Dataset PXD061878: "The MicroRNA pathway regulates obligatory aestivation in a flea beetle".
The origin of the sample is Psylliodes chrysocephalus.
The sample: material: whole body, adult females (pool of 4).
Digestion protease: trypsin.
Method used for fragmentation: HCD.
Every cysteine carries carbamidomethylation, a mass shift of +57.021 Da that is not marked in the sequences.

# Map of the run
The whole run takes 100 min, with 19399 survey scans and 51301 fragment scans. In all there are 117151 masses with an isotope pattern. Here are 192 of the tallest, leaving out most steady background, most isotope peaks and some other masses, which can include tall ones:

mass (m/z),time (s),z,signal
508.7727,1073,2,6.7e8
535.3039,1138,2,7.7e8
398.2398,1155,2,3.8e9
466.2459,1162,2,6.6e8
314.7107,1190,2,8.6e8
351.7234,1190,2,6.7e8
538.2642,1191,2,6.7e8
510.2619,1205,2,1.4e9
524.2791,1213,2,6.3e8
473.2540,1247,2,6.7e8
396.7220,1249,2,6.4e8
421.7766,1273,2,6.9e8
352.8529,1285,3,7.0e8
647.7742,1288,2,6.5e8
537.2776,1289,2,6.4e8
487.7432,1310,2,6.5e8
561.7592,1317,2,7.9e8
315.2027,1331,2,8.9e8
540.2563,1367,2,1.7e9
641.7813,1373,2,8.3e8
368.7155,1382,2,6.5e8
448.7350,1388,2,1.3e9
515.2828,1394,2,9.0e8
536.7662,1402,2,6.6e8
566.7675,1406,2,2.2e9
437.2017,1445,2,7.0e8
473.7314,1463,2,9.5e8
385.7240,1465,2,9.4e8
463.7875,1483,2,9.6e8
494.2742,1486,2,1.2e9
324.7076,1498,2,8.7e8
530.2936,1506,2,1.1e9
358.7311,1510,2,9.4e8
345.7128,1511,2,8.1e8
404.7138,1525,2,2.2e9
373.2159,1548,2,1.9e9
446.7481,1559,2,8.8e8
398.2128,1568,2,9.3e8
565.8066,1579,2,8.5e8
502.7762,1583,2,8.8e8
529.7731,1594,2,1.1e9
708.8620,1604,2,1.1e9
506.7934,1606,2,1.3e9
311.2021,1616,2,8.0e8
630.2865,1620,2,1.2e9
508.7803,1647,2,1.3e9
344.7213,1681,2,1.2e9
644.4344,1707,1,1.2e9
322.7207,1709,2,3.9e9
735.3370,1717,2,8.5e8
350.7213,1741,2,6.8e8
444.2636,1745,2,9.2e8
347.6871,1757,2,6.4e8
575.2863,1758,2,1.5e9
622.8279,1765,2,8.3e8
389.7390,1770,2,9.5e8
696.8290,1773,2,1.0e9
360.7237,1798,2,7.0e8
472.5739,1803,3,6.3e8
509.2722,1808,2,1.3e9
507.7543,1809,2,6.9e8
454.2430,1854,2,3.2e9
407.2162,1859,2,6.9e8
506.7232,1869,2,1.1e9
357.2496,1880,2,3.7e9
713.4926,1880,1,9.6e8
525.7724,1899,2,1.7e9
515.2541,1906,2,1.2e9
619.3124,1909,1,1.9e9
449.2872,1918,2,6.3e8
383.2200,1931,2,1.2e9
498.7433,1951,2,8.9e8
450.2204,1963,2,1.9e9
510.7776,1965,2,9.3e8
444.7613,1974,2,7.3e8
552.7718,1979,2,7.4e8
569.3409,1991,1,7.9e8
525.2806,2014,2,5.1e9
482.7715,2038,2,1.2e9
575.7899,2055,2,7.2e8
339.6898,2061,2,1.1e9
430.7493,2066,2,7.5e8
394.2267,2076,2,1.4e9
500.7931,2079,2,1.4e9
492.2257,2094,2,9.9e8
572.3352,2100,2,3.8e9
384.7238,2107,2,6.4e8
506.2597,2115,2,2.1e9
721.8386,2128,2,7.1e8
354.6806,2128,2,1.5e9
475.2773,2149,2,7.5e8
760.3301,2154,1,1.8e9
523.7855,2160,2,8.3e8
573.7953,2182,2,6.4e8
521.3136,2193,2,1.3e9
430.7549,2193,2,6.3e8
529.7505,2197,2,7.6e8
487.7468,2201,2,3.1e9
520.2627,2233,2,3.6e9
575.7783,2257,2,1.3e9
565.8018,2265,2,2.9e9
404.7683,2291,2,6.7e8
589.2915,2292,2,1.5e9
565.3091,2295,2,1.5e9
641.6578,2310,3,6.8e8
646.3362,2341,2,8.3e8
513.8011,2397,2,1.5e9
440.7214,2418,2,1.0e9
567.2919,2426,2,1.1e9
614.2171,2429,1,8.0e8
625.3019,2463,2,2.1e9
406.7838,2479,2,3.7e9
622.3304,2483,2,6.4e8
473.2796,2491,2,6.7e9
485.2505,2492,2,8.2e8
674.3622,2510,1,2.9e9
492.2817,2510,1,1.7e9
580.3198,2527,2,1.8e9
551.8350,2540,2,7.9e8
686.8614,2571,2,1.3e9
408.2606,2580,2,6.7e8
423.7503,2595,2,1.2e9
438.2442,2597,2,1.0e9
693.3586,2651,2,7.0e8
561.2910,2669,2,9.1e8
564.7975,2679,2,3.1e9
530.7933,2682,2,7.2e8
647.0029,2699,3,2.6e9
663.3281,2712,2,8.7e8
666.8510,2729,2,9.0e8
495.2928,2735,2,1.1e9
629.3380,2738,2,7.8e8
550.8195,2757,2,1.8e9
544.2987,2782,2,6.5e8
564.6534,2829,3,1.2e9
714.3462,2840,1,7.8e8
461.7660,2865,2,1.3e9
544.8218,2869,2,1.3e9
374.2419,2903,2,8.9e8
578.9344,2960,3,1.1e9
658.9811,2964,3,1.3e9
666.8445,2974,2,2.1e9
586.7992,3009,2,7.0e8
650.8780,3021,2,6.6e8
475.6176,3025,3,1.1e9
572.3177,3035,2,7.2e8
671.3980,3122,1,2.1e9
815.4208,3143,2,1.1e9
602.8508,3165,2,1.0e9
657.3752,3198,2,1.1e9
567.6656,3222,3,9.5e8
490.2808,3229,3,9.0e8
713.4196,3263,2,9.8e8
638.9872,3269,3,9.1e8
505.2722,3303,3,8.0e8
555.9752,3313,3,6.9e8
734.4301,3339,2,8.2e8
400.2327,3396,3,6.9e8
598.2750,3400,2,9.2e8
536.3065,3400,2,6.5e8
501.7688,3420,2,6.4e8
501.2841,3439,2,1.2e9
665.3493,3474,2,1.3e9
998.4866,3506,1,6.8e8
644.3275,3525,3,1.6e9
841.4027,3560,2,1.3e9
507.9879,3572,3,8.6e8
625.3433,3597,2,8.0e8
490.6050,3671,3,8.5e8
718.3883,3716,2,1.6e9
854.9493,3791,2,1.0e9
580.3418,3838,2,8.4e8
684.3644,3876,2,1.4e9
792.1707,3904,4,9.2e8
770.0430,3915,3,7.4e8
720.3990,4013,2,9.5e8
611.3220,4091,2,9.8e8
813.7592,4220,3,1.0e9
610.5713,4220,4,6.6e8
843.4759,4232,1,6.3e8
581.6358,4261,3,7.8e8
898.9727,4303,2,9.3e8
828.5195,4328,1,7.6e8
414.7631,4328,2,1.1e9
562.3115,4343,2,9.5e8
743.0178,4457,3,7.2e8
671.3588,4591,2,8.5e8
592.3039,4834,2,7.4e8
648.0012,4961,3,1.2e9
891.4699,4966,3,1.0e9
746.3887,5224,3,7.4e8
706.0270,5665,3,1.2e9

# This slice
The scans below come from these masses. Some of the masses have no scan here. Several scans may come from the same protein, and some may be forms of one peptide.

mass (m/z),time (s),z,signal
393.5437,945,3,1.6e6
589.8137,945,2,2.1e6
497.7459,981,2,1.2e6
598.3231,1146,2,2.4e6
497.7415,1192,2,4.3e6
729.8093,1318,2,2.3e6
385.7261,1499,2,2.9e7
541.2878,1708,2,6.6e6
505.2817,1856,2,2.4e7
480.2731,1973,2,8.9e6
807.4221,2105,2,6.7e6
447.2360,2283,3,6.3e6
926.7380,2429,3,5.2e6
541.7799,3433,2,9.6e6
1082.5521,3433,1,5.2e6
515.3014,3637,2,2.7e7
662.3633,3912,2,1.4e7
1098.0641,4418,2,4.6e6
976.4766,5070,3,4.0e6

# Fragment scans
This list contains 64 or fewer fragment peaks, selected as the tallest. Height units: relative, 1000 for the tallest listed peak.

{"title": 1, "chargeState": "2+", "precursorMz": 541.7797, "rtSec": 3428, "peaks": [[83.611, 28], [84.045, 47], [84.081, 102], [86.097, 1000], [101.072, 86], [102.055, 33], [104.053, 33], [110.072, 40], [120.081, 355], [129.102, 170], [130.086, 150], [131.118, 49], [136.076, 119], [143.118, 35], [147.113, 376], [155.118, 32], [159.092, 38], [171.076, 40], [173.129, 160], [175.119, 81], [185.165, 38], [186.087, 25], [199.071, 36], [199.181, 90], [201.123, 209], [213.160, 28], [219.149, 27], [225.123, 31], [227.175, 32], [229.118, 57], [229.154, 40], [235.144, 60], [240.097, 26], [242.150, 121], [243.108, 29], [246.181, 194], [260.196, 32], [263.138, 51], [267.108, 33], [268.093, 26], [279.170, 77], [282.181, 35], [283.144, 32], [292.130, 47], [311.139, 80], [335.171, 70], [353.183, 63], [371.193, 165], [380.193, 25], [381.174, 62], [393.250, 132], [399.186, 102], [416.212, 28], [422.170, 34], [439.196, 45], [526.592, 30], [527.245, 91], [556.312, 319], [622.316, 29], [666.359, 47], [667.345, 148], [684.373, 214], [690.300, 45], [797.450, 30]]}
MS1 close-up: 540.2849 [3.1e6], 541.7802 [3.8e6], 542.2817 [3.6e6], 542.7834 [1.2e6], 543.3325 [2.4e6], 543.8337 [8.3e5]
Peptide candidates:
1. [-17.0265]-QSSLQYFVK [99%]
Protein: Ig-like domain-containing protein (PSYICH_LOCUS13317, A0A9P0D3B4)
Labelled peaks:
| m/z | ion |
|---|---|
| 147.113 | y1 |
| 246.181 | y2 |
| 393.250 | y3 |
| 556.312 | y4 |
| 684.373 | y5 |
| 797.450 | y6 |
| 199.071 | b2 |
| 399.186 | b4 |
| 527.245 | b5 |
| 129.102 | y1-H2O |
| 130.086 | y1-NH3 |
| 229.154 | y2-NH3 |
| 667.345 | y5-NH3 |
| 268.093 | b3-H2O |
| 381.174 | b4-H2O |
| 84.045 | a1 |
| 171.076 | a2 |
| 371.193 | a4 |
| 173.129 | int(SL-CO) |
| 201.123 | int(SL) |
| 242.150 | int(LQ) |
| 283.144 | int(YF-CO) |
| 292.130 | int(QY) |
| 311.139 | int(YF) |
| 416.212 | int(SSLQ) |
| 439.196 | int(QYF) |
| 84.081 | Imm-K-NH3 |
| 86.097 | Imm-L/I |
| 101.072 | Imm-Q |
| 120.081 | Imm-F |
| 136.076 | Imm-Y |

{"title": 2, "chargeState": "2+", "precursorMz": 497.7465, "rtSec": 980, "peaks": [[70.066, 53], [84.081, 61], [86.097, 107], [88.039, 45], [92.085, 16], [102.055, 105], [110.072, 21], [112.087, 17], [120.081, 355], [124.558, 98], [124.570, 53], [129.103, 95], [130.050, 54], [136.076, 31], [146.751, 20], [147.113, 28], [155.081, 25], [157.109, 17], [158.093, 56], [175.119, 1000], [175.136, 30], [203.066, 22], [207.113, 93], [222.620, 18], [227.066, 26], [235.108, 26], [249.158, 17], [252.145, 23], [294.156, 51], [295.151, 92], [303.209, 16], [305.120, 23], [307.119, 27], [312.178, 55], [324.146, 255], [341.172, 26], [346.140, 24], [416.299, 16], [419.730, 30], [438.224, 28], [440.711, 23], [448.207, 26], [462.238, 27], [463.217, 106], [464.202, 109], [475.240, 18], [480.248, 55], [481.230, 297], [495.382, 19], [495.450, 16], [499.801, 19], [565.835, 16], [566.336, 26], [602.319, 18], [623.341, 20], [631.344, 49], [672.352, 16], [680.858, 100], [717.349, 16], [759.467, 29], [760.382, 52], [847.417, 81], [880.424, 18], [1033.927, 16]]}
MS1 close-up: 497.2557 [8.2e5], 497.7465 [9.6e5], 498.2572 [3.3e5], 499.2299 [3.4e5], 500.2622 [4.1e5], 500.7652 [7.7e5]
Peptide candidates:
1. FSEIQQDK [95%]
Protein: Ig-like domain-containing protein (PSYICH_LOCUS13317, A0A9P0D3B4)
Labelled peaks:
| m/z | ion |
|---|---|
| 147.113 | y1 |
| 631.344 | y5 |
| 760.382 | y6 |
| 847.417 | y7 |
| 235.108 | b2 |
| 129.103 | y1-H2O |
| 346.140 | b3-H2O |
| 207.113 | a2 |
| 84.081 | Imm-K-NH3 |
| 86.097 | Imm-L/I |
| 88.039 | Imm-D |
| 102.055 | Imm-E |
| 120.081 | Imm-F |

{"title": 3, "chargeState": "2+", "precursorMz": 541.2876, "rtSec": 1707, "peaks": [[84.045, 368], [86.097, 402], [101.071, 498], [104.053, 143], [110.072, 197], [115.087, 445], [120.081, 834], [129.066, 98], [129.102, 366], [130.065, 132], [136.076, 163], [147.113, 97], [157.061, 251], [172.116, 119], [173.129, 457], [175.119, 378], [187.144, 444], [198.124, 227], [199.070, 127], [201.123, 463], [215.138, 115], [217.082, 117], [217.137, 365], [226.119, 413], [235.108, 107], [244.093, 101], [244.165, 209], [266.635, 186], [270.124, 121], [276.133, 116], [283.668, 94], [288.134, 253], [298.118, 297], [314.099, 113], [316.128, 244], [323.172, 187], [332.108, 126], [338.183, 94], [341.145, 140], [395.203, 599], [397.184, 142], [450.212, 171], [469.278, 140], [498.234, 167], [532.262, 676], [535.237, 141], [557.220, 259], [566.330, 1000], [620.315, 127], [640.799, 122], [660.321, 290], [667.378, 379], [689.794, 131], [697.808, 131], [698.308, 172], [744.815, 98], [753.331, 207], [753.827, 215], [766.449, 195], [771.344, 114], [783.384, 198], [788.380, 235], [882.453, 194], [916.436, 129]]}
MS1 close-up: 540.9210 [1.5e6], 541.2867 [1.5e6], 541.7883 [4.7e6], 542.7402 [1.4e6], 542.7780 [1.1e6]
Peptide candidates:
1. EWVTPPQPK [99%]
Protein: Ig-like domain-containing protein (PSYICH_LOCUS13317, A0A9P0D3B4)
Labelled peaks:
| m/z | ion |
|---|---|
| 147.113 | y1 |
| 244.165 | y2 |
| 469.278 | y4 |
| 566.330 | y5 |
| 283.668 | y5++ |
| 667.378 | y6 |
| 766.449 | y7 |
| 316.128 | b2 |
| 129.102 | y1-H2O |
| 298.118 | b2-H2O |
| 397.184 | b3-H2O |
| 498.234 | b4-H2O |
| 288.134 | a2 |
| 323.172 | int(PPQ) |
| 84.045 | Imm-E-H2O |
| 101.071 | Imm-Q |

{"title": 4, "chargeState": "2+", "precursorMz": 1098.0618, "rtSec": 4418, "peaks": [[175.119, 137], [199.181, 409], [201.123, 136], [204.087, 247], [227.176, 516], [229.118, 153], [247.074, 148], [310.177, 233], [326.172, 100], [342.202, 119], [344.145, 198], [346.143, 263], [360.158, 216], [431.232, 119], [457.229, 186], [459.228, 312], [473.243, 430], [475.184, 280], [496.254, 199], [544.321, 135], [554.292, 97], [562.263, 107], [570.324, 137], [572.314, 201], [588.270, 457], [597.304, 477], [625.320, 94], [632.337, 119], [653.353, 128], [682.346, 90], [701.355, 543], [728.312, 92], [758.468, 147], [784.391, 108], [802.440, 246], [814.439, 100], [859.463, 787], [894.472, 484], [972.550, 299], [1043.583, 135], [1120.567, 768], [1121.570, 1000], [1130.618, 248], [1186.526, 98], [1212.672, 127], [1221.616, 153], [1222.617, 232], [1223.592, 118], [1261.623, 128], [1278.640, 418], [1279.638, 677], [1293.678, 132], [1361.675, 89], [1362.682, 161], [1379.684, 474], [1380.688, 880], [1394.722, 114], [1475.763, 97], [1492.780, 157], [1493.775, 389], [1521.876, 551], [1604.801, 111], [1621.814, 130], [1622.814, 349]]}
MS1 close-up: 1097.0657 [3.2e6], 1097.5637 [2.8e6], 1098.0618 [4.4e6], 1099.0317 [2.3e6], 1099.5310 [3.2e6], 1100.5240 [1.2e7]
Peptide candidates:
1. IIMDVEITGTPEPTVTWYK isolated at M+2 [99%]
Protein: Ig-like domain-containing protein (PSYICH_LOCUS13317, A0A9P0D3B4)
Labelled peaks:
| m/z | ion |
|---|---|
| 310.177 | y2 |
| 496.254 | y3 |
| 597.304 | y4 |
| 894.472 | y7 |
| 1120.567 | y9 |
| 1221.616 | y10 |
| 1278.640 | y11 |
| 1379.684 | y12 |
| 1492.780 | y13 |
| 1621.814 | y14 |
| 227.176 | b2 |
| 473.243 | b4 |
| 572.314 | b5 |
| 701.355 | b6 |
| 814.439 | b7 |
| 1361.675 | y12-H2O |
| 199.181 | a2 |
| 544.321 | a5 |
| 342.202 | int(VEI) |
| 344.145 | int(DVE) |
| 346.143 | int(MDV) |
| 360.158 | int(IMD) |
| 457.229 | int(DVEI) |
| 459.228 | int(IMDV) |
| 475.184 | int(MDVE) |
| 625.320 | int(PEPTVT) |
| 1121.570 | y9 M+1 |
| 1222.617 | y10 M+1 |
| 1279.638 | y11 M+1 |
| 1362.682 | y12-H2O M+1 |
| 1380.688 | y12 M+1 |
| 1493.775 | y13 M+1 |
| 1622.814 | y14 M+1 |

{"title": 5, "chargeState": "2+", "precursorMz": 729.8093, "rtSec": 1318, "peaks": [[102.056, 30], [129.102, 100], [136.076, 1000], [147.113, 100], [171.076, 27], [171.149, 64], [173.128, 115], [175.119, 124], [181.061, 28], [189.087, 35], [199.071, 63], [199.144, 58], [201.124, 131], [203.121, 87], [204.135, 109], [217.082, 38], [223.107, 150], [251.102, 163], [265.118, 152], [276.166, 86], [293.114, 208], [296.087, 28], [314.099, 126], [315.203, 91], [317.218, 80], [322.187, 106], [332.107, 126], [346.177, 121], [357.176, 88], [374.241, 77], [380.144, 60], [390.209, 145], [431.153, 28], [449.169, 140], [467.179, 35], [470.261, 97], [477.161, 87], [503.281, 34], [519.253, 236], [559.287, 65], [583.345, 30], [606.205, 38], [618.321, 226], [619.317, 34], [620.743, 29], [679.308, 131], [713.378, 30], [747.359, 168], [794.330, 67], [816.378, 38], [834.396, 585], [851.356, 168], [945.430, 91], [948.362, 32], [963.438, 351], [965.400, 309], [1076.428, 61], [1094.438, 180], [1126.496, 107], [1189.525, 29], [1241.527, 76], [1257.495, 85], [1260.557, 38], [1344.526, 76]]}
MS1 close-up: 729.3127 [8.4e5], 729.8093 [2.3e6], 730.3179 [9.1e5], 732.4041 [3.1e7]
Peptide candidates:
1. ESDYESEVENTR isolated at M+1 [99%]
Protein: Ig-like domain-containing protein (PSYICH_LOCUS13317, A0A9P0D3B4)
Labelled peaks:
| m/z | ion |
|---|---|
| 175.119 | y1 |
| 276.166 | y2 |
| 390.209 | y3 |
| 519.253 | y4 |
| 618.321 | y5 |
| 747.359 | y6 |
| 834.396 | y7 |
| 963.438 | y8 |
| 1126.496 | y9 |
| 1241.527 | y10 |
| 217.082 | b2 |
| 332.107 | b3 |
| 816.378 | y7-H2O |
| 945.430 | y8-H2O |
| 199.071 | b2-H2O |
| 314.099 | b3-H2O |
| 477.161 | b4-H2O |
| 606.205 | b5-H2O |
| 102.056 | a1 |
| 189.087 | a2 |
| 265.118 | int(YE-CO) |
| 293.114 | int(YE) |
| 380.144 | int(YES) |
| 136.076 | Imm-Y |

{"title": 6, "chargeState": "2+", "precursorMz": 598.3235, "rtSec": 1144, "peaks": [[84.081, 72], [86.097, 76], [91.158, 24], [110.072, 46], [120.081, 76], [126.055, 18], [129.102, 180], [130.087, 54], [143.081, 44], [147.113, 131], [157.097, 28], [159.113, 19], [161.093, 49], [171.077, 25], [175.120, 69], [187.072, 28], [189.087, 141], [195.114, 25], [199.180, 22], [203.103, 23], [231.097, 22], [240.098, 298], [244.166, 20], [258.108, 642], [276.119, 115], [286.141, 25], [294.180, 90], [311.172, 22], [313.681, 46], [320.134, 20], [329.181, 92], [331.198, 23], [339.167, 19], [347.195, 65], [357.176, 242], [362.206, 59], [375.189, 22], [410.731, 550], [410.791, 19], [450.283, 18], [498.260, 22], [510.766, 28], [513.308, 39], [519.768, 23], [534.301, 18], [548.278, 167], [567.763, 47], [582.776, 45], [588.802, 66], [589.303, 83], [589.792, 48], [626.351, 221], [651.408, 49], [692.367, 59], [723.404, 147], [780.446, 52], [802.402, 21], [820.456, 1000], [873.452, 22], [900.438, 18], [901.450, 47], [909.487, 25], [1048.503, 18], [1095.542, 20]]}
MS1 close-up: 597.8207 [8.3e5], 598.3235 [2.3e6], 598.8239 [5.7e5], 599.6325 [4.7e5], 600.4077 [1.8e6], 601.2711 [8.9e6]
Peptide candidates:
1. STSVPPPPTPSK isolated at M+1 [99%]
Protein: Ig-like domain-containing protein (PSYICH_LOCUS13317, A0A9P0D3B4)
Labelled peaks:
| m/z | ion |
|---|---|
| 147.113 | y1 |
| 331.198 | y3 |
| 626.351 | y6 |
| 313.681 | y6++ |
| 723.404 | y7 |
| 362.206 | y7++ |
| 820.456 | y8 |
| 410.731 | y8++ |
| 189.087 | b2 |
| 276.119 | b3 |
| 375.189 | b4 |
| 129.102 | y1-H2O |
| 130.087 | y1-NH3 |
| 171.077 | b2-H2O |
| 258.108 | b3-H2O |
| 357.176 | b4-H2O |
| 161.093 | a2 |
| 347.195 | a4 |
| 589.303 | precursor-NH3++ |
| 195.114 | int(PP) |
| 286.141 | int(TPS) |
| 294.180 | int(VPP) |
| 84.081 | Imm-K-NH3 |

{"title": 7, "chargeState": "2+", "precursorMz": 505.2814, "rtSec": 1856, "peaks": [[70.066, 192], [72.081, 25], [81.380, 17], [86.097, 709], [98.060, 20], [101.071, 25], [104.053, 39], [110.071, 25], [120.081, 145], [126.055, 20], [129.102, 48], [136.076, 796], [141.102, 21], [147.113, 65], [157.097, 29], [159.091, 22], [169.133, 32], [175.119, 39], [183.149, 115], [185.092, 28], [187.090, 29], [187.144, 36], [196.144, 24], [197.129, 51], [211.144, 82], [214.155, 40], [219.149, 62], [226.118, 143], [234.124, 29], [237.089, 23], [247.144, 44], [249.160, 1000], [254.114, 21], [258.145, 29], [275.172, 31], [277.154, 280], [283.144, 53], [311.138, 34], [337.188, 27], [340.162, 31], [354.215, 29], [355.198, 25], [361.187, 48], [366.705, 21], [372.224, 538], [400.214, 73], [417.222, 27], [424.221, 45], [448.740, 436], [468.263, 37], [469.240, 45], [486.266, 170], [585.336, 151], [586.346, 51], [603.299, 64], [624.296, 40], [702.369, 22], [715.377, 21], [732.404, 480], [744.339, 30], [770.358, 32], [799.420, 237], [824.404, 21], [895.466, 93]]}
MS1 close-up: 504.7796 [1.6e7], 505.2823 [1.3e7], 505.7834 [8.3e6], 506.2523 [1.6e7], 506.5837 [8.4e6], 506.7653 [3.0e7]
Peptide candidates:
1. LYFVNPQK isolated at M+1 [90%]
Labelled peaks:
| m/z | ion |
|---|---|
| 147.113 | y1 |
| 275.172 | y2 |
| 372.224 | y3 |
| 486.266 | y4 |
| 585.336 | y5 |
| 732.404 | y6 |
| 366.705 | y6++ |
| 895.466 | y7 |
| 277.154 | b2 |
| 424.221 | b3 |
| 129.102 | y1-H2O |
| 258.145 | y2-NH3 |
| 354.215 | y3-H2O |
| 355.198 | y3-NH3 |
| 469.240 | y4-NH3 |
| 715.377 | y6-NH3 |
| 249.160 | a2 |
| 219.149 | int(FV-CO) |
| 226.118 | int(PQ) |
| 247.144 | int(FV) |
| 283.144 | int(YF-CO) |
| 311.138 | int(YF) |
| 340.162 | int(NPQ) |
| 361.187 | int(FVN) |
| 70.066 | Imm-P |
| 72.081 | Imm-V |
| 86.097 | Imm-L/I |
| 101.071 | Imm-Q |
| 120.081 | Imm-F |
| 136.076 | Imm-Y |
Another precursor seems to contribute: IPPVWGANR, 2+, precursor 505.28. Ions: y1 175.119, b2 211.144, y4 417.222, y5 603.299, y6 702.369, y7 799.420

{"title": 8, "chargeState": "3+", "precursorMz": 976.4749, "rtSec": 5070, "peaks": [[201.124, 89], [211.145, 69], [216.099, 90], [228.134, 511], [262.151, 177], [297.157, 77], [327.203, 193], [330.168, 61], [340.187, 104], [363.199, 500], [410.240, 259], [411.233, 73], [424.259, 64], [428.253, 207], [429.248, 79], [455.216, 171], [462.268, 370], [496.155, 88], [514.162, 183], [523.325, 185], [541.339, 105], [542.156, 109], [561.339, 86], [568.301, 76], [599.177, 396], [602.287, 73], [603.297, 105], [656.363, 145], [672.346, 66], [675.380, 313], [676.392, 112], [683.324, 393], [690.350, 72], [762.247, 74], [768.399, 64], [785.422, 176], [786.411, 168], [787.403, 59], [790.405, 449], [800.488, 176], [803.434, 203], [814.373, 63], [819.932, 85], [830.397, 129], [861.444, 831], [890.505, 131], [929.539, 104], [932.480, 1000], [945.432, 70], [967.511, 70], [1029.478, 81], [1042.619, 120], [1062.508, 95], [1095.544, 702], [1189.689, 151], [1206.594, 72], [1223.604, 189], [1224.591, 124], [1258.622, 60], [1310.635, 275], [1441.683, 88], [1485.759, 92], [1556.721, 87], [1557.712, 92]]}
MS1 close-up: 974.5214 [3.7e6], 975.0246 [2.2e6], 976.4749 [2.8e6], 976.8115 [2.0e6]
Peptide candidates: no confident match

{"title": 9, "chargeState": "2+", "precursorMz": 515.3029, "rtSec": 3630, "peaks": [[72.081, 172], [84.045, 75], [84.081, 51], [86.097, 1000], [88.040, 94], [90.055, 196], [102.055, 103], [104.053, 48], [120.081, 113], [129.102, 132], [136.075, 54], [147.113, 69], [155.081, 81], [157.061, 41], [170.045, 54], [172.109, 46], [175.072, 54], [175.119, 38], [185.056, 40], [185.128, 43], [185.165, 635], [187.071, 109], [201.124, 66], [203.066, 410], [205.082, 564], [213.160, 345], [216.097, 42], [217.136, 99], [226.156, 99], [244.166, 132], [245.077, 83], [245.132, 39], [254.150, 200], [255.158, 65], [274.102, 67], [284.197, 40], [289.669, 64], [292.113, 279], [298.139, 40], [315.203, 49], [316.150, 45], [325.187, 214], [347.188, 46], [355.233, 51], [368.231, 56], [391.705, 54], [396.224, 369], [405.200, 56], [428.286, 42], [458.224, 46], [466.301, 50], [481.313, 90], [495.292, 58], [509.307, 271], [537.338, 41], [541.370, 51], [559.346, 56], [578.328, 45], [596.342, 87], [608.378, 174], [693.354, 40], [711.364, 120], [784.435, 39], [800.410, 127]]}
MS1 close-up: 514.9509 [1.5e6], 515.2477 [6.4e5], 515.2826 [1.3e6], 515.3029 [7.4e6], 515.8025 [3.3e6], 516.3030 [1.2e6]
Peptide candidates: no reliable match

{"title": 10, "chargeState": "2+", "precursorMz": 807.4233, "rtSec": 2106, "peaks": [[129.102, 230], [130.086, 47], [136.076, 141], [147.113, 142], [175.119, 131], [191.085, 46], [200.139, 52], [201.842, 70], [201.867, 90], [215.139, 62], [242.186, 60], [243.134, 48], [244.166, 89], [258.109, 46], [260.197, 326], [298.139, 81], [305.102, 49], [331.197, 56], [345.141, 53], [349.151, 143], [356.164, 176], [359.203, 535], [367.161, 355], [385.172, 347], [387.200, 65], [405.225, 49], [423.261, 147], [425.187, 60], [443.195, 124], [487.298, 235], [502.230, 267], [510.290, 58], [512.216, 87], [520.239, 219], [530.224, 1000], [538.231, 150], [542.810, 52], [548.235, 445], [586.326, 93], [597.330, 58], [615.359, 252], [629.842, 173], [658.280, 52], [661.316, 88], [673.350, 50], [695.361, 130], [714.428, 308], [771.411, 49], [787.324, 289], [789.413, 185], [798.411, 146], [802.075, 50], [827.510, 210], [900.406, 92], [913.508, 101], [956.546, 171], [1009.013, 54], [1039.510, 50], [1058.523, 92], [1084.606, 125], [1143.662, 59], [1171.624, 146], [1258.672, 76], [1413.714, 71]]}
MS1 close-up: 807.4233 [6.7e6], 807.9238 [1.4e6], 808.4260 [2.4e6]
Peptide candidates:
1. [-17.0265]-QIMSSQEIVQKPSR [99%]
Protein: Ig-like domain-containing protein (PSYICH_LOCUS13317, A0A9P0D3B4)
Labelled peaks:
| m/z | ion |
|---|---|
| 175.119 | y1 |
| 359.203 | y3 |
| 487.298 | y4 |
| 615.359 | y5 |
| 714.428 | y6 |
| 827.510 | y7 |
| 956.546 | y8 |
| 1084.606 | y9 |
| 542.810 | y9++ |
| 1171.624 | y10 |
| 586.326 | y10++ |
| 1258.672 | y11 |
| 629.842 | y11++ |
| 695.361 | y12++ |
| 356.164 | b3 |
| 443.195 | b4 |
| 530.224 | b5 |
| 658.280 | b6 |
| 787.324 | b7 |
| 900.406 | b8 |
| 425.187 | b4-H2O |
| 512.216 | b5-H2O |
| 502.230 | a5 |
| 798.411 | precursor-H2O++ |
| 215.139 | int(EI-CO) |
| 243.134 | int(EI) |
| 258.109 | int(QE) |
| 345.141 | int(SQE) |

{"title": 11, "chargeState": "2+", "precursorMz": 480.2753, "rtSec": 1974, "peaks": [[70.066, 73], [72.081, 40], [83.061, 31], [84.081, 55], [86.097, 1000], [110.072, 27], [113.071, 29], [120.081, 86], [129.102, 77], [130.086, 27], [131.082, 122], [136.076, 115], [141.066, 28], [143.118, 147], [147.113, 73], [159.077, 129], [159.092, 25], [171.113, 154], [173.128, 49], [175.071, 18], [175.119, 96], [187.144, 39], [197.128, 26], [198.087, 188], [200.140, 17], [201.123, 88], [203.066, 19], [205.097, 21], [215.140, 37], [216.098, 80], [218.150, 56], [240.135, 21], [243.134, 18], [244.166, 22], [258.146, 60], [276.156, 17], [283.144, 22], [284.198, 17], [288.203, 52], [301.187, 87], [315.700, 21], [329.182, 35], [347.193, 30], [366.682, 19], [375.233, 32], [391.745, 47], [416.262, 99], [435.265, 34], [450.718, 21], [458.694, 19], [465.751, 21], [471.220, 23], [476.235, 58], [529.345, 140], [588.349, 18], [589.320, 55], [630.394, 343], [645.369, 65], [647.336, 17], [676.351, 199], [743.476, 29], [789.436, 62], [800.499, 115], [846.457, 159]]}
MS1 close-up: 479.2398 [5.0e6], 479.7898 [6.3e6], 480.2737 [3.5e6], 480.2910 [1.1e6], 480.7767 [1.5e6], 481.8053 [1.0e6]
Peptide candidates:
1. LGLSLEEAK [99%]
Protein: Uncharacterized protein (PSYICH_LOCUS4724, A0A9P0GBS4)
Labelled peaks:
| m/z | ion |
|---|---|
| 147.113 | y1 |
| 218.150 | y2 |
| 347.193 | y3 |
| 476.235 | y4 |
| 589.320 | y5 |
| 676.351 | y6 |
| 789.436 | y7 |
| 846.457 | y8 |
| 171.113 | b2 |
| 284.198 | b3 |
| 129.102 | y1-H2O |
| 130.086 | y1-NH3 |
| 200.140 | y2-H2O |
| 201.123 | y2-NH3 |
| 329.182 | y3-H2O |
| 143.118 | a2 |
| 215.140 | int(LE-CO) |
| 240.135 | int(GLS-H2O) |
| 243.134 | int(LE) |
| 258.146 | int(GLS) |
| 84.081 | Imm-K-NH3 |
| 86.097 | Imm-L/I |
Another precursor seems to contribute: ASGLTIQLR, 2+, precursor 479.79. Ions: b2 159.077, y1 175.119, b3 216.098, y2 288.203, y3 416.262, y4 529.345, y5 630.394, y6 743.476, y7 800.499

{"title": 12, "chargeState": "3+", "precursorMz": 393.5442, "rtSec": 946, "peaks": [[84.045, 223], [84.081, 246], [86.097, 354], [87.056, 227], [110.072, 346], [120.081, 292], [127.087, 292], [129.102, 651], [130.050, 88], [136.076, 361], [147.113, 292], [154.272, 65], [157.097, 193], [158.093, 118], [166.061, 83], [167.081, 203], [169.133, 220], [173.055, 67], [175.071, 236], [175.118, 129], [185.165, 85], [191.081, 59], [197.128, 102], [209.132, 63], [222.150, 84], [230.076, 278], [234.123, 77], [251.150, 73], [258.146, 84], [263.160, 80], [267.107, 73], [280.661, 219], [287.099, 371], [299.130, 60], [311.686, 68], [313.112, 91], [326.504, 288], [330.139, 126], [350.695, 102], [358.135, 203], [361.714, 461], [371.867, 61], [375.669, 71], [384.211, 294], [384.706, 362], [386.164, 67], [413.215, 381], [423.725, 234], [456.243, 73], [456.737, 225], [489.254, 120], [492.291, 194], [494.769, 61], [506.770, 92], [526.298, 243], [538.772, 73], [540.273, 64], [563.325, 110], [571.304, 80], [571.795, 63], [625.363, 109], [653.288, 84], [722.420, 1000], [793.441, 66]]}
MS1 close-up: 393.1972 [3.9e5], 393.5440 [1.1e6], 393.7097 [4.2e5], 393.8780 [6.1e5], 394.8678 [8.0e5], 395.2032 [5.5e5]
Peptide candidates:
1. VGDNAPVIHEK [99%]
Protein: Ig-like domain-containing protein (PSYICH_LOCUS13317, A0A9P0D3B4)
Labelled peaks:
| m/z | ion |
|---|---|
| 147.113 | y1 |
| 413.215 | y3 |
| 526.298 | y4 |
| 625.363 | y5 |
| 722.420 | y6 |
| 361.714 | y6++ |
| 540.273 | y10++ |
| 157.097 | b2 |
| 386.164 | b4 |
| 258.146 | y2-H2O |
| 129.102 | a2 |
| 287.099 | int(GDN) |
| 358.135 | int(GDNA) |
| 84.045 | Imm-E-H2O |
| 84.081 | Imm-K-NH3 |
| 86.097 | Imm-L/I |
| 87.056 | Imm-N |
| 110.072 | Imm-H |

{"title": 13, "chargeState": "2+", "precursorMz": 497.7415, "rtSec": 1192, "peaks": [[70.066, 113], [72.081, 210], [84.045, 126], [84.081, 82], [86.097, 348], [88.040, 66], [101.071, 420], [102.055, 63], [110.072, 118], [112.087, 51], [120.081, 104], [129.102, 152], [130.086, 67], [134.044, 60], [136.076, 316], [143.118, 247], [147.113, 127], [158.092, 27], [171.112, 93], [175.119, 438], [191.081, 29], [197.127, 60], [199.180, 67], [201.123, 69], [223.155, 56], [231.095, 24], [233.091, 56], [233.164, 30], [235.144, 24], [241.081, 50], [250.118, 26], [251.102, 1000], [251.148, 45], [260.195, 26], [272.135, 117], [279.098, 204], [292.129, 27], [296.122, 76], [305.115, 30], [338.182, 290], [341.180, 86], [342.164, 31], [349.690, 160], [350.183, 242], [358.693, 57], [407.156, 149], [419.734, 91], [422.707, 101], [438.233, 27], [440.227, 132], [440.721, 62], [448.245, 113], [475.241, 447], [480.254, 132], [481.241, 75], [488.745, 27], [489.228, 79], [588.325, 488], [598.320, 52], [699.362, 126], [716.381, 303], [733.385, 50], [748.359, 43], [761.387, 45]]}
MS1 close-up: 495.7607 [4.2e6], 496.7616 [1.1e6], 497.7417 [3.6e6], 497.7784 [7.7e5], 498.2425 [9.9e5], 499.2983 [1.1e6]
Peptide candidates:
1. DYQLHYR [99%]
Protein: Ig-like domain-containing protein (PSYICH_LOCUS13317, A0A9P0D3B4)
Labelled peaks:
| m/z | ion |
|---|---|
| 175.119 | y1 |
| 338.182 | y2 |
| 475.241 | y3 |
| 588.325 | y4 |
| 716.381 | y5 |
| 358.693 | y5++ |
| 440.227 | y6++ |
| 279.098 | b2 |
| 407.156 | b3 |
| 158.092 | y1-NH3 |
| 699.362 | y5-NH3 |
| 350.183 | y5-NH3++ |
| 88.040 | a1 |
| 251.102 | a2 |
| 489.228 | precursor-NH3++ |
| 223.155 | int(LH-CO) |
| 251.148 | int(LH) |
| 292.129 | int(YQ) |
| 84.045 | Imm-Q-NH3 |
| 86.097 | Imm-L/I |
| 101.071 | Imm-Q |
| 110.072 | Imm-H |
| 112.087 | Imm-R-NH3 |
| 136.076 | Imm-Y |

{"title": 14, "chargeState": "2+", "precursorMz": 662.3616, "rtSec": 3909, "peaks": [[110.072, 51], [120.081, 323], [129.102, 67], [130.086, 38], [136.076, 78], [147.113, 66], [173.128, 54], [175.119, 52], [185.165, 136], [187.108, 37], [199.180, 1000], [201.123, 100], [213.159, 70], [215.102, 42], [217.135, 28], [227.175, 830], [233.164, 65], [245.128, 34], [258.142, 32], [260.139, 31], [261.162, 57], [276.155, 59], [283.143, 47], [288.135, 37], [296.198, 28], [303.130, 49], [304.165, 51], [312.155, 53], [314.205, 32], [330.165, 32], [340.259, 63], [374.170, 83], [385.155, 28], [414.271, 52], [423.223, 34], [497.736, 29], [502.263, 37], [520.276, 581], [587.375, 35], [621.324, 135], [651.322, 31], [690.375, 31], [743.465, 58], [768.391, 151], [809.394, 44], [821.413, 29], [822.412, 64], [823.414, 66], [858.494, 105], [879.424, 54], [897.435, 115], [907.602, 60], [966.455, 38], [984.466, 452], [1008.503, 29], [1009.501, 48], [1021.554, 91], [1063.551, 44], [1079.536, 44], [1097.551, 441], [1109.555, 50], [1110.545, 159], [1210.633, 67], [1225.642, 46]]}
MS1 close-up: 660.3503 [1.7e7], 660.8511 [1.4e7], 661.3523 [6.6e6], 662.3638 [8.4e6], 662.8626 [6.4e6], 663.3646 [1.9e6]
Peptide candidates:
1. ILLSEFTPFEK [99%]
Protein: Ig-like domain-containing protein (PSYICH_LOCUS13317, A0A9P0D3B4)
Labelled peaks:
| m/z | ion |
|---|---|
| 147.113 | y1 |
| 276.155 | y2 |
| 423.223 | y3 |
| 520.276 | y4 |
| 621.324 | y5 |
| 768.391 | y6 |
| 897.435 | y7 |
| 984.466 | y8 |
| 1097.551 | y9 |
| 1210.633 | y10 |
| 227.175 | b2 |
| 340.259 | b3 |
| 129.102 | y1-H2O |
| 130.086 | y1-NH3 |
| 258.142 | y2-H2O |
| 502.263 | y4-H2O |
| 879.424 | y7-H2O |
| 966.455 | y8-H2O |
| 1079.536 | y9-H2O |
| 199.180 | a2 |
| 173.128 | int(LS-CO) |
| 201.123 | int(LS) |
| 217.135 | int(PF-CO) |
| 245.128 | int(PF) |
| 296.198 | int(LLS-H2O) |
| 312.155 | int(LSE-H2O) |
| 314.205 | int(LLS) |
| 330.165 | int(LSE) |
| 374.170 | int(PFE) |
| 120.081 | Imm-F |

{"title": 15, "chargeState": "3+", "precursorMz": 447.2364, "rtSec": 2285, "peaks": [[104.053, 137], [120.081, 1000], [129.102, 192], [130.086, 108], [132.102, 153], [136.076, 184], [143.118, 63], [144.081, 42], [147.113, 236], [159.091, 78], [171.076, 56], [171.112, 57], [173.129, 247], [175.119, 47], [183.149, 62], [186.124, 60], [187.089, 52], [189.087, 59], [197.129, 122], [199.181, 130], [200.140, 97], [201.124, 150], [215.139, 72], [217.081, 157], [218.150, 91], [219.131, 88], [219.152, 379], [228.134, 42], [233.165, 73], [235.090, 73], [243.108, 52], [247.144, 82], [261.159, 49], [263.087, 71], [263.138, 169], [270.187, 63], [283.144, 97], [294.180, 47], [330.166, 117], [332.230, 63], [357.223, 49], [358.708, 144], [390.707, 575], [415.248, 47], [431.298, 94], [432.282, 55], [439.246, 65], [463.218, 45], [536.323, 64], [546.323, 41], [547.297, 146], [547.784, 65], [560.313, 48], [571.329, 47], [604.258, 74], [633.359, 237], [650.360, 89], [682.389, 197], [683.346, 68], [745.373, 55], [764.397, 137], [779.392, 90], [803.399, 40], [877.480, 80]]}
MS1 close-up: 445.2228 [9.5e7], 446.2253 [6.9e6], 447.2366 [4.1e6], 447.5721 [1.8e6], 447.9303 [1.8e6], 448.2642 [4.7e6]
Peptide candidates:
1. FVTDLMSDVGKK [99%]
Protein: Ig-like domain-containing protein (PSYICH_LOCUS13317, A0A9P0D3B4)
Labelled peaks:
| m/z | ion |
|---|---|
| 147.113 | y1 |
| 332.230 | y3 |
| 431.298 | y4 |
| 546.323 | y5 |
| 633.359 | y6 |
| 764.397 | y7 |
| 877.480 | y8 |
| 439.246 | y8++ |
| 247.144 | b2 |
| 463.218 | b4 |
| 129.102 | y1-H2O |
| 130.086 | y1-NH3 |
| 219.152 | a2 |
| 330.166 | int(TDL) |
| 104.053 | Imm-M |
| 120.081 | Imm-F |

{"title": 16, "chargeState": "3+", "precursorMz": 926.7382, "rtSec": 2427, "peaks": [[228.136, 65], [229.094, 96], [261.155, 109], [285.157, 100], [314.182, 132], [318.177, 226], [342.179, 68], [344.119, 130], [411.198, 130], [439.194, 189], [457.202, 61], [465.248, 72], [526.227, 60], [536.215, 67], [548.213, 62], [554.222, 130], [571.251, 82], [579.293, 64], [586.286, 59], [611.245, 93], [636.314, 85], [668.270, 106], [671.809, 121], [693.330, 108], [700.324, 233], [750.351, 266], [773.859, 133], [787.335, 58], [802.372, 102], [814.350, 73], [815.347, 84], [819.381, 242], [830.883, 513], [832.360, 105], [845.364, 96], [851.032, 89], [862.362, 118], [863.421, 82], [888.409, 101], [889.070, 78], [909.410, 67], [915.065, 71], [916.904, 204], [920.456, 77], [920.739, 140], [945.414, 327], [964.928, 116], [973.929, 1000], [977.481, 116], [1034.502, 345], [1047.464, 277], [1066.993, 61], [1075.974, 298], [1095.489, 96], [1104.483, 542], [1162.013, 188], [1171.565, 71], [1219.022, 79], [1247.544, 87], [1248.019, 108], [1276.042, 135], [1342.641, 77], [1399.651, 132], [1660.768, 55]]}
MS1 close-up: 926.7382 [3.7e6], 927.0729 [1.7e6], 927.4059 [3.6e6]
Peptide candidates:
1. GGLGGNDGGFGGGDGGFGGGGHGGGLGGGGGFGGGK [99%]
Protein: Glycine-rich cell wall structural protein 1.8-like (PSYICH_LOCUS6022, A0A9P0CP03)
Labelled peaks:
| m/z | ion |
|---|---|
| 261.155 | y3 |
| 318.177 | y4 |
| 465.248 | y5 |
| 579.293 | y7 |
| 636.314 | y8 |
| 693.330 | y9 |
| 750.351 | y10 |
| 863.421 | y11 |
| 920.456 | y12 |
| 977.481 | y13 |
| 1034.502 | y14 |
| 1171.565 | y15 |
| 586.286 | y15++ |
| 1342.641 | y18 |
| 671.809 | y18++ |
| 1399.651 | y19 |
| 700.324 | y19++ |
| 773.859 | y20++ |
| 802.372 | y21++ |
| 1660.768 | y22 |
| 830.883 | y22++ |
| 888.409 | y23++ |
| 916.904 | y24++ |
| 945.414 | y25++ |
| 973.929 | y26++ |
| 1047.464 | y27++ |
| 1075.974 | y28++ |
| 1104.483 | y29++ |
| 1162.013 | y30++ |
| 1219.022 | y31++ |
| 1247.544 | y32++ |
| 1276.042 | y33++ |
| 851.032 | y33+++ |
| 228.136 | b3 |
| 285.157 | b4 |
| 342.179 | b5 |
| 571.251 | b7 |
| 832.360 | b10 |
| 964.928 | y26-H2O++ |
| 1095.489 | y29-H2O++ |
| 439.194 | b6-NH3 |
| 554.222 | b7-NH3 |
| 611.245 | b8-NH3 |
| 668.270 | b9-NH3 |
| 814.350 | b10-H2O |
| 815.347 | b10-NH3 |
| 314.182 | a5 |
| 920.739 | precursor-H2O+++ |
| 229.094 | int(GGN) |
| 344.119 | int(GGND) |

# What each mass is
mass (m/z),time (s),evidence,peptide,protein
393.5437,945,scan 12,VGDNAPVIHEK,Ig-like domain-containing protein (A0A9P0D3B4)
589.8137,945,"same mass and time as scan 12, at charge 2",VGDNAPVIHEK,Ig-like domain-containing protein (A0A9P0D3B4)
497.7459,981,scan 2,FSEIQQDK,Ig-like domain-containing protein (A0A9P0D3B4)
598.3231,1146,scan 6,STSVPPPPTPSK isolated at M+1,Ig-like domain-containing protein (A0A9P0D3B4)
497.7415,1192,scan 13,DYQLHYR,Ig-like domain-containing protein (A0A9P0D3B4)
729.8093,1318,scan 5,ESDYESEVENTR isolated at M+1,Ig-like domain-containing protein (A0A9P0D3B4)
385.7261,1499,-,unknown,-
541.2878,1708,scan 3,EWVTPPQPK,Ig-like domain-containing protein (A0A9P0D3B4)
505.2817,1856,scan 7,LYFVNPQK isolated at M+1,-
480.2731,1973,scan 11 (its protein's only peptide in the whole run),LGLSLEEAK,Uncharacterized protein (A0A9P0GBS4) (rests on one peptide)
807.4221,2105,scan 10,[-17.0265]-QIMSSQEIVQKPSR,Ig-like domain-containing protein (A0A9P0D3B4)
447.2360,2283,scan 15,FVTDLMSDVGKK,Ig-like domain-containing protein (A0A9P0D3B4)
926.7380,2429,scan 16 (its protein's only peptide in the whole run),GGLGGNDGGFGGGDGGFGGGGHGGGLGGGGGFGGGK,Glycine-rich cell wall structural protein 1.8-like (A0A9P0CP03) (rests on one peptide)
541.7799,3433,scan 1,[-17.0265]-QSSLQYFVK,Ig-like domain-containing protein (A0A9P0D3B4)
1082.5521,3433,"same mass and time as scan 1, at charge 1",[-17.0265]-QSSLQYFVK,Ig-like domain-containing protein (A0A9P0D3B4)
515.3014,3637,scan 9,unknown,-
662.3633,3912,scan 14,ILLSEFTPFEK,Ig-like domain-containing protein (A0A9P0D3B4)
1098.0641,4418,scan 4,IIMDVEITGTPEPTVTWYK isolated at M+2,Ig-like domain-containing protein (A0A9P0D3B4)
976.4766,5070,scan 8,unknown,-

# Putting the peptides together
- Scans 1, 2, 3, 4, 5, 6, 10, 12, 13, 14 and 15: 11 peptides of Ig-like domain-containing protein (PSYICH_LOCUS13317, A0A9P0D3B4). These scans cover residues 2187-2197, 2212-2225, 2342-2360, 2559-2567, 2778-2785, 2934-2942, 2984-2994, 3441-3452, 3460-3471, 3603-3614 and 3859-3865 of its 3913 residues.